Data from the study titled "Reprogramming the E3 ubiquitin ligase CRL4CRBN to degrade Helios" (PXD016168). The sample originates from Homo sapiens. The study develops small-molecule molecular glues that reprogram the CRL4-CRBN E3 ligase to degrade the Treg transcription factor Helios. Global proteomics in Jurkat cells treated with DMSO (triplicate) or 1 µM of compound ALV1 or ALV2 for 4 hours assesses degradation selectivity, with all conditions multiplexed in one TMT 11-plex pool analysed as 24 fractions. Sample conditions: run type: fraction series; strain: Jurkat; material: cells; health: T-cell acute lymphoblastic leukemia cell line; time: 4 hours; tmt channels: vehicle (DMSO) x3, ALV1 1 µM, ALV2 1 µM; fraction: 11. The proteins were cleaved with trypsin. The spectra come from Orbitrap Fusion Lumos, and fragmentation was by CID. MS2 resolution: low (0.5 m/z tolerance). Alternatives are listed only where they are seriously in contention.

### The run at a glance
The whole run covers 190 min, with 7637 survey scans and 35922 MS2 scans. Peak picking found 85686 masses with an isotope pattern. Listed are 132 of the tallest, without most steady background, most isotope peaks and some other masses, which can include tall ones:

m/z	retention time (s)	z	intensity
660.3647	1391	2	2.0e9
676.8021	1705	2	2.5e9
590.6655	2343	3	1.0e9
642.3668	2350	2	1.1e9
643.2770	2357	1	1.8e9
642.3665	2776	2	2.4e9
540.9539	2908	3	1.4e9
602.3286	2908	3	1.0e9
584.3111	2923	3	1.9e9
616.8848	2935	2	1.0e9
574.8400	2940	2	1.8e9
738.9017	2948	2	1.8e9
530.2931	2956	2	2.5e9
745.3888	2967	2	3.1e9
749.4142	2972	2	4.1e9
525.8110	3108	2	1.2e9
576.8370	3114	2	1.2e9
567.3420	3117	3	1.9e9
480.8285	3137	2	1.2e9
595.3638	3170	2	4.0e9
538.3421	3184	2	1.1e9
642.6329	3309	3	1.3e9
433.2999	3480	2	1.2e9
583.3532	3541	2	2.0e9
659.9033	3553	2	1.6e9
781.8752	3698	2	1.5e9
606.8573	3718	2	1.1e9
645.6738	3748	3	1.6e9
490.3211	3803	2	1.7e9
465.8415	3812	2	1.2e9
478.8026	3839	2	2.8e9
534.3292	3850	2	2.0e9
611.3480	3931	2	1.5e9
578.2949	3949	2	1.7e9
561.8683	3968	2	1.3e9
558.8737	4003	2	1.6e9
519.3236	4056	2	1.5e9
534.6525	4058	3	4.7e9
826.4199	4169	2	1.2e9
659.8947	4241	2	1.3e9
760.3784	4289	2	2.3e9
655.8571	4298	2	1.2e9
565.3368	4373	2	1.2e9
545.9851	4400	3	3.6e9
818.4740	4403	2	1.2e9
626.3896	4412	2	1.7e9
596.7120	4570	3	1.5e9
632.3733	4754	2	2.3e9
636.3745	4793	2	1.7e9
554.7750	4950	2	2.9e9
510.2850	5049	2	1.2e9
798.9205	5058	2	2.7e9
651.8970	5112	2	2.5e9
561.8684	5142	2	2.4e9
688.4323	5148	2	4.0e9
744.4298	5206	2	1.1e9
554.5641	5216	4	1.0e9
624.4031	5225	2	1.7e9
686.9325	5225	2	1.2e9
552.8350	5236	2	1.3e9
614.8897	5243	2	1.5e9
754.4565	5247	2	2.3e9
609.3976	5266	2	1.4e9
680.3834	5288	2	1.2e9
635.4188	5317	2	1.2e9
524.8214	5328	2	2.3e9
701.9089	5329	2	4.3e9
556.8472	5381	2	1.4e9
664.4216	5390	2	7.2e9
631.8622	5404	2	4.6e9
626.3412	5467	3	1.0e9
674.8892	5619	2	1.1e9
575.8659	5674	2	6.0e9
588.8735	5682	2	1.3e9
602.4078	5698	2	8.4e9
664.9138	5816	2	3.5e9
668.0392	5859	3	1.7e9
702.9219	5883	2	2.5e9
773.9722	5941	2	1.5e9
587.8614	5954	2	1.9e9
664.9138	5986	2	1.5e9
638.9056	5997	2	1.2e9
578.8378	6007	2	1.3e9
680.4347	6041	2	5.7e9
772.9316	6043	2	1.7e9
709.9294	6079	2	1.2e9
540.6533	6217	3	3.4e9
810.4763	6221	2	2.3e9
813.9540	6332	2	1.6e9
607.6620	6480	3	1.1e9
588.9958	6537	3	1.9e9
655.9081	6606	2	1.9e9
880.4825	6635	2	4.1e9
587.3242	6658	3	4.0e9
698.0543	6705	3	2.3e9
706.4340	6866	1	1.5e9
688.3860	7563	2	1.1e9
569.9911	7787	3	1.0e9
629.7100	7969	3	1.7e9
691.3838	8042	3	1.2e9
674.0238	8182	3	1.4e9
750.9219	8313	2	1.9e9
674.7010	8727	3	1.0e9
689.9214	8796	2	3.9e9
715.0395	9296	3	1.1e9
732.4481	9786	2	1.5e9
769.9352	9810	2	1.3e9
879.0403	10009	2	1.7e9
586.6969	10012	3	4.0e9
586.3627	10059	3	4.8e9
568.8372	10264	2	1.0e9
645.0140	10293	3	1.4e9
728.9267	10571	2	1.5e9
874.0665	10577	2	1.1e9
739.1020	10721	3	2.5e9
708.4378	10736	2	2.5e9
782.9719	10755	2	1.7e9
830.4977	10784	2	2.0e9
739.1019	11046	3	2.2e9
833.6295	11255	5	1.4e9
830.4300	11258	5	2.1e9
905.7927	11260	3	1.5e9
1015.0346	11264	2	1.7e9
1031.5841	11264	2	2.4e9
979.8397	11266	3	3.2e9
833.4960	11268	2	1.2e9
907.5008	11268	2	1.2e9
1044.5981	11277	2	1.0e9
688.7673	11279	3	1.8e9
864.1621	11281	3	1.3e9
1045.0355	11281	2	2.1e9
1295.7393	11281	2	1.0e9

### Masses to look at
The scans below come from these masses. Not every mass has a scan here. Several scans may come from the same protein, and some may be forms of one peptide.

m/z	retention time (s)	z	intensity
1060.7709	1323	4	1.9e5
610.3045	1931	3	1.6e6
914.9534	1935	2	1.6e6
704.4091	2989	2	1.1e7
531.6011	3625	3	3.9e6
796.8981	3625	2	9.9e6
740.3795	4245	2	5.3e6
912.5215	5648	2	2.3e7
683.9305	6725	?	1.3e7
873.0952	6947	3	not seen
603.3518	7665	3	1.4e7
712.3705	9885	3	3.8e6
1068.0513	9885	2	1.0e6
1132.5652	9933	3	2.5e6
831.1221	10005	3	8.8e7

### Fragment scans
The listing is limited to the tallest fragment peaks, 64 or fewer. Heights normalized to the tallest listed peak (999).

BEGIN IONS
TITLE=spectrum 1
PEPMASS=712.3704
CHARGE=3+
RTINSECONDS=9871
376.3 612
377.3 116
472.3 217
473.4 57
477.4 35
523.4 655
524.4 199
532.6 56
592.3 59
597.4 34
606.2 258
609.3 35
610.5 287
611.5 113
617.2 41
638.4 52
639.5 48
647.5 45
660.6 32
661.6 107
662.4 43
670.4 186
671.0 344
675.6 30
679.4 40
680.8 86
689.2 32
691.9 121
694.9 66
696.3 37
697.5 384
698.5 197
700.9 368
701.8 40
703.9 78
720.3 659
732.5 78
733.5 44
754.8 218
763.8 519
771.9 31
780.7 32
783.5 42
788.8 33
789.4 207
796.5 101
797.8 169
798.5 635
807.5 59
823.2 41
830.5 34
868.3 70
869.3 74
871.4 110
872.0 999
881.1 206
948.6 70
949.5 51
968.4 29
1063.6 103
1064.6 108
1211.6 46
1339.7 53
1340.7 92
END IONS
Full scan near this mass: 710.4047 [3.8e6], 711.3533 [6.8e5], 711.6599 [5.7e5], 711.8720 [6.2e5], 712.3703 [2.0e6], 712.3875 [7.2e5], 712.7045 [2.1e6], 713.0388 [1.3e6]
Candidate: [TMT6plex]-EIPYSEDFEVSSFK[TMT6plex]
Confidence: 99%
Fragment ions: 376.3 y1; 377.3 y1 isotope; 472.3 b2; 473.4 b2 isotope; 523.4 y2; 524.4 y2 isotope; 532.6 b7²⁺; 592.3 y3-H2O; 606.2 b8²⁺; 610.5 y3; 611.5 y3 isotope; 661.6 b9-H2O²⁺; 670.4 b9²⁺; 679.4 y4-H2O; 697.5 y4; 698.5 y4 isotope; 720.3 b10²⁺; 732.5 b4; 733.5 b4 isotope; 763.8 b11²⁺; 796.5 y5; 871.4 b13-H2O²⁺; 948.6 b6; 949.5 b6 isotope; 1063.6 b7; 1339.7 b9

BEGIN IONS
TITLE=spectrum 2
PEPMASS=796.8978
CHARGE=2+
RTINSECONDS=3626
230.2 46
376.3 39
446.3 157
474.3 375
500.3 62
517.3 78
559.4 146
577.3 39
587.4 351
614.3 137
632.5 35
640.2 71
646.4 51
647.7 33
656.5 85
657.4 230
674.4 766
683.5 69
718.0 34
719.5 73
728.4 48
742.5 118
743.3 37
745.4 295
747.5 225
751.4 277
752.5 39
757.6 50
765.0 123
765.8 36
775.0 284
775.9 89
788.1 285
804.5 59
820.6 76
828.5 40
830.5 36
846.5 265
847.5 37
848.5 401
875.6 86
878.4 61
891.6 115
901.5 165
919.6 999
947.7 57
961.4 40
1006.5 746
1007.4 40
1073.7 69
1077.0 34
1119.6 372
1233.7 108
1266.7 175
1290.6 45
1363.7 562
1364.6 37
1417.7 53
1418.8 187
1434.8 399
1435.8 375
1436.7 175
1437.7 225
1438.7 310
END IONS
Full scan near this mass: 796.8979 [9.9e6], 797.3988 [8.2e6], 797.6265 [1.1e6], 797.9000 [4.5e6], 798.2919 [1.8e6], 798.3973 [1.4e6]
Candidate: [TMT6plex]-PFLC[Carbamidomethyl]TAPGC[Carbamidomethyl]GQR
Confidence: 99%
Fragment ions: 446.3 a2; 474.3 b2; 559.4 a3 or y5-H2O; 577.3 y5; 587.4 b3; 657.4 y6-NH3; 674.4 y6; 719.5 a4; 728.4 y7-NH3; 745.4 y7; 747.5 b4; 788.1 precursor-H2O²⁺; 820.6 a5; 828.5 y8-H2O; 830.5 b5-H2O; 846.5 y8; 847.5 y8 isotope; 848.5 b5; 891.6 a6; 901.5 b6-H2O; 919.6 b6; 1006.5 y9; 1007.4 y9 isotope; 1073.7 b8; 1119.6 y10; 1233.7 b9; 1266.7 y11; 1290.6 b10; 1418.8 b11

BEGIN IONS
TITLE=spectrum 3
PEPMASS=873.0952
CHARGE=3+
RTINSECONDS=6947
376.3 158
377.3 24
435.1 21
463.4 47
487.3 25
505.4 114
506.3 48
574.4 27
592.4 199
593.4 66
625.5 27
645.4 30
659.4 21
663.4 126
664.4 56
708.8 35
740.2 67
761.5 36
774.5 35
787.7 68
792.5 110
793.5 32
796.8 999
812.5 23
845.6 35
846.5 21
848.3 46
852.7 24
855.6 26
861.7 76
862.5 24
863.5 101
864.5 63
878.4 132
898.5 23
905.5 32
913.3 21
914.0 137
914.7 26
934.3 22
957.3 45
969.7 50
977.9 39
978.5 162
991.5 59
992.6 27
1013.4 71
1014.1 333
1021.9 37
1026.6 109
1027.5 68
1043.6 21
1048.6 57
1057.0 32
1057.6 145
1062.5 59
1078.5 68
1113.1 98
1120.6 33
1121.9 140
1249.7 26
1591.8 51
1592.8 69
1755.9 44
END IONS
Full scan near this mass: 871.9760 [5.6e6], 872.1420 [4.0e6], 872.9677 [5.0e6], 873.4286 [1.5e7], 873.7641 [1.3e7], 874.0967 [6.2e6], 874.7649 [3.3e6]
Candidate: [TMT6plex]-QQQFTEEEDNLYAEASEK[TMT6plex]
Confidence: 99%
Fragment ions: 376.3 y1; 377.3 y1 isotope; 487.3 y2-H2O; 505.4 y2; 506.3 y2 isotope; 574.4 y3-H2O; 592.4 y3; 593.4 y3 isotope; 645.4 y4-H2O; 663.4 y4; 664.4 y4 isotope; 761.5 b4; 774.5 y5-H2O; 792.5 y5; 793.5 y5 isotope; 796.8 b11²⁺; 863.5 y6; 864.5 y6 isotope; 878.4 y13²⁺ or b12²⁺; 977.9 b14²⁺; 991.5 b6; 992.6 b6 isotope; 1026.6 y7; 1027.5 y7 isotope; 1120.6 b7; 1121.9 b17²⁺ or y17-H2O²⁺; 1249.7 b8; 1591.8 b11; 1755.9 y13

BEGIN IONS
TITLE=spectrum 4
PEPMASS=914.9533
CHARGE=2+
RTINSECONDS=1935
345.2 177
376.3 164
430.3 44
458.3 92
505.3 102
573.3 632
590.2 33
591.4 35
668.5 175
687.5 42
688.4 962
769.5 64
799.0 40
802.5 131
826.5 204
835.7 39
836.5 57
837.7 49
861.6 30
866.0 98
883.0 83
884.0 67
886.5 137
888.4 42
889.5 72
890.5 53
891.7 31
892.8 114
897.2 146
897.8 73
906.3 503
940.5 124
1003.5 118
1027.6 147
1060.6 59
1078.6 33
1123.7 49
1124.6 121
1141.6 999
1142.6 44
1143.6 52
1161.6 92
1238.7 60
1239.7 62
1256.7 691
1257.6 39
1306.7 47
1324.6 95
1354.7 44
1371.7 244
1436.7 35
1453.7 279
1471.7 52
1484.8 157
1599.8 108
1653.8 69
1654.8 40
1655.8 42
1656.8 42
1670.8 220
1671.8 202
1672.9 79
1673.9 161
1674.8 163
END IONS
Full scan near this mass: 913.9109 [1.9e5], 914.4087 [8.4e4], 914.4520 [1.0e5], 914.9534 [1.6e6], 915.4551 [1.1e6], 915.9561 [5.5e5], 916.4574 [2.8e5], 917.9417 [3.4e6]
Candidate: [TMT6plex]-DIDDNSNGTYEK[TMT6plex]
Confidence: 99%
Fragment ions: 345.2 b1; 376.3 y1; 430.3 a2; 458.3 b2; 505.3 y2; 573.3 b3; 668.5 y3; 688.4 b4; 769.5 y4; 802.5 b5; 826.5 y5; 861.6 a6; 889.5 b6; 890.5 b6 isotope; 906.3 precursor-H2O²⁺; 940.5 y6; 1003.5 b7; 1027.6 y7; 1060.6 b8; 1123.7 y8-H2O; 1124.6 y8-NH3; 1141.6 y8; 1142.6 y8 isotope; 1143.6 b9-H2O; 1161.6 b9; 1238.7 y9-H2O; 1239.7 y9-NH3; 1256.7 y9; 1257.6 y9 isotope; 1306.7 b10-H2O; 1324.6 b10; 1354.7 y10-NH3; 1371.7 y10; 1436.7 b11-NH3; 1453.7 b11; 1484.8 y11

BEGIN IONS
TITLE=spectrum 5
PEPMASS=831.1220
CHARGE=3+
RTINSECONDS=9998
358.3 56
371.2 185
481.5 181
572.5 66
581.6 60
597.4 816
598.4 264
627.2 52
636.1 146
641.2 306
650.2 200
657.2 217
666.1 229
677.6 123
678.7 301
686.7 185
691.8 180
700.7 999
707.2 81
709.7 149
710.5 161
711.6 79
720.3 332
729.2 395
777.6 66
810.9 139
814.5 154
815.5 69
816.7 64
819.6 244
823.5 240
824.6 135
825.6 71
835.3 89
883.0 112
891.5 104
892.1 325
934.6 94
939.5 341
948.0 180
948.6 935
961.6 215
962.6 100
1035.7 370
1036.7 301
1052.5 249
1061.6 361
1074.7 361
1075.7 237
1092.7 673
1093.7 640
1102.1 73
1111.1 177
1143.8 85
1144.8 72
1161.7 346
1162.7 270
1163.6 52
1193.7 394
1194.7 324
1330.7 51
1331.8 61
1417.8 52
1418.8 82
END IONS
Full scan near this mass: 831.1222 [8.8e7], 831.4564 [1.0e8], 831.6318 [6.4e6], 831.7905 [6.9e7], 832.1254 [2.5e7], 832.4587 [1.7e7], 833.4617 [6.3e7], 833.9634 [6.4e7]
Candidate: [TMT6plex]-QLTQNFLSHTGPDLIPEVPR
Confidence: 99%
Fragment ions: 358.3 b1; 371.2 y3; 481.5 b6²⁺; 572.5 b3; 597.4 y5; 598.4 y5 isotope; 650.2 b9²⁺; 666.1 y12²⁺; 700.7 b10²⁺; 709.7 y13²⁺; 710.5 y6; 711.6 y6 isotope; 729.2 b11²⁺; 777.6 b12²⁺; 814.5 b5; 815.5 b5 isotope; 823.5 y7; 824.6 y7 isotope; 835.3 b13²⁺; 891.5 b14²⁺; 948.0 b15²⁺; 961.6 b6; 962.6 b6 isotope; 1035.7 y9; 1036.7 y9 isotope; 1061.6 b17²⁺; 1074.7 b7; 1075.7 b7 isotope; 1092.7 y10; 1143.8 b8-H2O; 1161.7 b8; 1162.7 b8 isotope; 1193.7 y11; 1194.7 y11 isotope; 1330.7 y12; 1417.8 y13

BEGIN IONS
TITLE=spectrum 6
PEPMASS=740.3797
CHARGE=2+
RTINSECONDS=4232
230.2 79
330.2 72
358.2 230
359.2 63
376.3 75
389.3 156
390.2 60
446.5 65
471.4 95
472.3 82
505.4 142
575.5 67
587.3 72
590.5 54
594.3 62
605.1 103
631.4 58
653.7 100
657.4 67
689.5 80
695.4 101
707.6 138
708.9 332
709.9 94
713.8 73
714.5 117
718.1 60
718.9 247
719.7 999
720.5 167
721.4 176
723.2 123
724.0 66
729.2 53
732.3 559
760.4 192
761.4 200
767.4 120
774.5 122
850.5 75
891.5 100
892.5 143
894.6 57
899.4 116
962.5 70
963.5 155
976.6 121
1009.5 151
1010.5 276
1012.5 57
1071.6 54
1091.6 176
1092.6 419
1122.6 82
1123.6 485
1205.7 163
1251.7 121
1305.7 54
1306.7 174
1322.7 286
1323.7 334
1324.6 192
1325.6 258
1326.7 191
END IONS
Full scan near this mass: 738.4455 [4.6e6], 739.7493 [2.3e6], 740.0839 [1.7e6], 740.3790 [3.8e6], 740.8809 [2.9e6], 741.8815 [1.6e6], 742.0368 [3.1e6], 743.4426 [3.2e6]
Candidate: [TMT6plex]-QIC[Carbamidomethyl]EMAELTR
Confidence: 99%
Fragment ions: 330.2 a1; 358.2 b1; 359.2 b1 isotope; 389.3 y3; 471.4 b2; 505.4 y8²⁺; 631.4 b3; 720.5 y6; 732.3 precursor-NH3²⁺; 760.4 b4; 891.5 b5; 962.5 b6; 1009.5 y8; 1091.6 b7; 1122.6 y9; 1305.7 b9

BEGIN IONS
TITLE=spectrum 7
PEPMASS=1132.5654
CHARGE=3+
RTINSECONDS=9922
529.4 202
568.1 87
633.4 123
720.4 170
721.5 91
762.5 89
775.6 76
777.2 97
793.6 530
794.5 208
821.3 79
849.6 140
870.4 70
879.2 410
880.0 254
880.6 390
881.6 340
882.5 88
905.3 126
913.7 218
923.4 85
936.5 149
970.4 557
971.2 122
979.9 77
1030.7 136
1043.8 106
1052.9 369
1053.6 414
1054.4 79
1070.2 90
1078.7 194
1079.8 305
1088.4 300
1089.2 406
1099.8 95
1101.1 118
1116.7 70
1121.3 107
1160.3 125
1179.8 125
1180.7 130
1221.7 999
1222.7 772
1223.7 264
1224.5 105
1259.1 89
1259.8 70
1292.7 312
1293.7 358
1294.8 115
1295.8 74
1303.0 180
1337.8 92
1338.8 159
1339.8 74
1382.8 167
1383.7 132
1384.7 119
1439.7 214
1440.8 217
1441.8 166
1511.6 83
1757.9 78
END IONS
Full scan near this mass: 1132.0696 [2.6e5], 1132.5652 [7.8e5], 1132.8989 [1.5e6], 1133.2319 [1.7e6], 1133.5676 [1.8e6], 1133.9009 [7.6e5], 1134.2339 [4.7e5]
Candidate: [TMT6plex]-SVITYSPTTGTC[Carbamidomethyl]QMSLFASPTSSEEQK[TMT6plex]
Confidence: 99%
Fragment ions: 529.4 b3; 568.1 y8²⁺; 633.4 y3; 720.4 y11²⁺; 762.5 y4; 775.6 b5-H2O; 777.2 y12²⁺; 793.6 b5; 794.5 b5 isotope; 849.6 y5; 879.2 b14²⁺; 880.6 b6; 913.7 b15-H2O²⁺; 936.5 y6; 1052.9 b17²⁺; 1078.7 b8; 1088.4 b18²⁺; 1116.7 y8-H2O; 1179.8 b9 or b20²⁺; 1221.7 y9; 1222.7 y9 isotope; 1259.1 y21²⁺; 1292.7 y10; 1337.8 b11; 1439.7 y11; 1440.8 y11 isotope

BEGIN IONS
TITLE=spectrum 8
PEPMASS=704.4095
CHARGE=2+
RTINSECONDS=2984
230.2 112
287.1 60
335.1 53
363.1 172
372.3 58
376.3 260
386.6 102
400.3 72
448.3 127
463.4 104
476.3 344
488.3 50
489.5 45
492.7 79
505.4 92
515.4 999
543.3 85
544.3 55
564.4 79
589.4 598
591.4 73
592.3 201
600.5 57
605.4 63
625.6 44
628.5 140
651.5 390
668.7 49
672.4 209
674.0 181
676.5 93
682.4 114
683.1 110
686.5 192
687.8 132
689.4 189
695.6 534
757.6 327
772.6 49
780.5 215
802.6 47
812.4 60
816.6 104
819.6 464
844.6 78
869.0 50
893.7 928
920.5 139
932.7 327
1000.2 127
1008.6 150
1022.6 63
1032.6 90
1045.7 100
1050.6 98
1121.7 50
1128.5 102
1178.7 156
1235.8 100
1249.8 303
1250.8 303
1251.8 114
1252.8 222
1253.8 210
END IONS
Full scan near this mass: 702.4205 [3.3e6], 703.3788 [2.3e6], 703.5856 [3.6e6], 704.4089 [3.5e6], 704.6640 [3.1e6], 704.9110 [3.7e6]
Candidate: [TMT6plex]-GLDIESTSK[TMT6plex]
Confidence: 99%
Fragment ions: 287.1 b1; 372.3 a2; 376.3 y1; 400.3 b2; 463.4 y2; 515.4 b3; 564.4 y3; 600.5 a4; 628.5 b4; 651.5 y4; 695.6 precursor-H2O²⁺; 757.6 b5; 780.5 y5; 844.6 b6; 893.7 y6; 1008.6 y7; 1032.6 b8; 1121.7 y8

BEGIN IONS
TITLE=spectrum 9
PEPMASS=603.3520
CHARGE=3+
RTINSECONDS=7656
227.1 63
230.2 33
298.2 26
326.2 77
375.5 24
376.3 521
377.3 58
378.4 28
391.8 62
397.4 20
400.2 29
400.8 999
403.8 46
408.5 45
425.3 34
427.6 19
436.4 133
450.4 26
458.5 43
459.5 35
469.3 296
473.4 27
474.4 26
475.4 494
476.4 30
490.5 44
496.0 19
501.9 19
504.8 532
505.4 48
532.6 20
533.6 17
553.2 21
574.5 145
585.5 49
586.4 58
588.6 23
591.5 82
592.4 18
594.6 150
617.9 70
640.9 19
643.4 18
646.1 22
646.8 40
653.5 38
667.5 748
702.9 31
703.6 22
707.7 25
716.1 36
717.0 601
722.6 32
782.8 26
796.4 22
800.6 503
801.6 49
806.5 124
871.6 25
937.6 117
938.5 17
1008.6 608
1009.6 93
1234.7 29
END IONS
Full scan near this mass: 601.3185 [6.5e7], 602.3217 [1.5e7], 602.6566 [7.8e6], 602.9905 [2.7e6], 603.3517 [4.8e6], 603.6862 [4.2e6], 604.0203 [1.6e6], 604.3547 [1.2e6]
Candidate: [TMT6plex]-VGTVGYMAPEVVK[TMT6plex]
Confidence: 99%
Fragment ions: 376.3 y1; 377.3 y1 isotope; 400.8 y5²⁺; 403.8 b6²⁺; 436.4 y6²⁺; 469.3 b7²⁺ or b3-H2O; 475.4 y2; 476.4 y2 isotope; 504.8 b8²⁺; 574.5 y3; 586.4 b4; 617.9 b10²⁺; 667.5 b11²⁺; 717.0 b12²⁺; 800.6 y5; 801.6 y5 isotope; 806.5 b6; 871.6 y6; 937.6 b7; 938.5 b7 isotope; 1008.6 b8; 1009.6 b8 isotope; 1234.7 b10

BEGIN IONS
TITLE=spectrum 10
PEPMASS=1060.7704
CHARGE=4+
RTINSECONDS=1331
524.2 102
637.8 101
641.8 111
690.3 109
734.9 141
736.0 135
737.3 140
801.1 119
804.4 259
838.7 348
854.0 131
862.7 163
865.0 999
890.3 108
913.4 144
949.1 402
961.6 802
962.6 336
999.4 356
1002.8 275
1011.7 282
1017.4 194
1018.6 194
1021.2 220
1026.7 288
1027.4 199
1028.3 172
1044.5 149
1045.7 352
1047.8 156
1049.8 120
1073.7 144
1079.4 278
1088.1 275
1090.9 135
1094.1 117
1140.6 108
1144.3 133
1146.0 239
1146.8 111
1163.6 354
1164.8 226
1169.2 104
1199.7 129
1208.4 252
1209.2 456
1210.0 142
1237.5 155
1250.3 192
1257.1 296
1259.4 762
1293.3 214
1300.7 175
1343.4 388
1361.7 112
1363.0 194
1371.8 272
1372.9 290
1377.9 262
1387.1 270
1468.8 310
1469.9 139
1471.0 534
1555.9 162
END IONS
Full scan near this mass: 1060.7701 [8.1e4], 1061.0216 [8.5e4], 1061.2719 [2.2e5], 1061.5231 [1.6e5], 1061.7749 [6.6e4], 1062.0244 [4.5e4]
Candidate: [TMT6plex]-TQSEESRPQSLQQPATSTTETPASPAHTTPQTQSTSGR
Confidence: 99%
Fragment ions: 734.9 y14²⁺; 737.3 b11²⁺; 801.1 b12²⁺; 804.4 b5; 862.7 y17²⁺; 865.0 b13²⁺; 949.1 b15²⁺; 961.6 y9; 962.6 y9 isotope; 999.4 b16²⁺; 1044.5 y10-H2O; 1047.8 b7; 1144.3 b19²⁺; 1163.6 y11; 1164.8 y11 isotope; 1169.2 b31³⁺; 1208.4 y24²⁺; 1250.3 b21-H2O²⁺; 1257.1 y25²⁺; 1259.4 b21²⁺; 1300.7 y12; 1343.4 b23²⁺; 1371.8 y13; 1372.9 y13 isotope; 1377.9 b24-H2O²⁺; 1387.1 b24²⁺; 1468.8 y14; 1469.9 y14 isotope; 1471.0 b26²⁺; 1555.9 y15

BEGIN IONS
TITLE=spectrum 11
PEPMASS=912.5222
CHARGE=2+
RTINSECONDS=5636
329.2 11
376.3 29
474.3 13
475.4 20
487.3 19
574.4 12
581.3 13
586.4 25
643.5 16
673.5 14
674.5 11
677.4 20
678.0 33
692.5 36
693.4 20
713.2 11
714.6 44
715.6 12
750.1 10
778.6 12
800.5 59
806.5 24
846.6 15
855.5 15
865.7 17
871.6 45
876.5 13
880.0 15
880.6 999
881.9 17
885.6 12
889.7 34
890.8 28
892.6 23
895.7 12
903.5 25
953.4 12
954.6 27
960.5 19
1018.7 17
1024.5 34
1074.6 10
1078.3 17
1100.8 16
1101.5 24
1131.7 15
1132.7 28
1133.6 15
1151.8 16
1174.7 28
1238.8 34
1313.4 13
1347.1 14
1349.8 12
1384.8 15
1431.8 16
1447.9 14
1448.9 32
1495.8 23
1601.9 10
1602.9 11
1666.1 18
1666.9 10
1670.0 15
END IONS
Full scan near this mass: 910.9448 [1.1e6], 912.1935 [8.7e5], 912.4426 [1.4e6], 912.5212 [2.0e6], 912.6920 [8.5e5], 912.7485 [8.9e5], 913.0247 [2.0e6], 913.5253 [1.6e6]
Relative to scan 9, this peptide measures about 16.00 Da heavier. The peaks in common include that scan's b4, b6, y1, y2, y5 and y6. Shifted by that mass: that scan's b8 to 1024.5.
Candidate: [TMT6plex]-VGTVGYM[Oxidation]APEVVK[TMT6plex]
Confidence: 99%
Fragment ions: 376.3 y1; 475.4 y2; 586.4 b4; 800.5 y5; 806.5 b6; 871.6 y6; 903.5 precursor-H2O²⁺; 1024.5 b8; 1238.8 y9; 1448.9 b12; 1495.8 y12

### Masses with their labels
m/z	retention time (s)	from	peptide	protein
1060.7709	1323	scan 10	[TMT6plex]-TQSEESRPQSLQQPATSTTETPASPAHTTPQTQSTSGR	ATF2
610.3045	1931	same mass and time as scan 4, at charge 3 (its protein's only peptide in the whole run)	[TMT6plex]-DIDDNSNGTYEK[TMT6plex]	KMT2C (rests on one peptide)
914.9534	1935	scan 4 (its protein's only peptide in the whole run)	[TMT6plex]-DIDDNSNGTYEK[TMT6plex]	KMT2C (rests on one peptide)
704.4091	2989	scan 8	[TMT6plex]-GLDIESTSK[TMT6plex]	CEP350
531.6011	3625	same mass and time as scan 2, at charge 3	[TMT6plex]-PFLC[Carbamidomethyl]TAPGC[Carbamidomethyl]GQR	ATF2
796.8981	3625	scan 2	[TMT6plex]-PFLC[Carbamidomethyl]TAPGC[Carbamidomethyl]GQR	ATF2
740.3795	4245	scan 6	[TMT6plex]-QIC[Carbamidomethyl]EMAELTR	CEP350
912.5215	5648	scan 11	[TMT6plex]-VGTVGYM[Oxidation]APEVVK[TMT6plex]	GRK6
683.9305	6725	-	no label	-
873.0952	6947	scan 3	[TMT6plex]-QQQFTEEEDNLYAEASEK[TMT6plex]	CEP350
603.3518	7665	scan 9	[TMT6plex]-VGTVGYMAPEVVK[TMT6plex]	GRK6
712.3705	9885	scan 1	[TMT6plex]-EIPYSEDFEVSSFK[TMT6plex]	CEP350
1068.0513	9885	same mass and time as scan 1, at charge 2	[TMT6plex]-EIPYSEDFEVSSFK[TMT6plex]	CEP350
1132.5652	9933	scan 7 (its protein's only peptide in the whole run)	[TMT6plex]-SVITYSPTTGTC[Carbamidomethyl]QMSLFASPTSSEEQK[TMT6plex]	ITGB3BP (rests on one peptide)
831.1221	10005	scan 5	[TMT6plex]-QLTQNFLSHTGPDLIPEVPR	GRK6

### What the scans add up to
- Scans 1, 3, 6 and 8: 4 peptides of Centrosome-associated protein 350 (CEP350, Q5VT06). These scans cover residues 1451-1460, 2372-2385, 2697-2714 and 2960-2968 of its 3117 residues.
- Scans 2 and 10: 2 peptides of Cyclic AMP-dependent transcription factor ATF-2 (ATF2, P15336). These scans cover residues 24-35 and 305-342 of its 505 residues.
- Scans 5, 9 and 11: 2 peptides of G protein-coupled receptor kinase 6 (GRK6, P43250). These scans cover residues 104-123 and 346-358 of its 576 residues.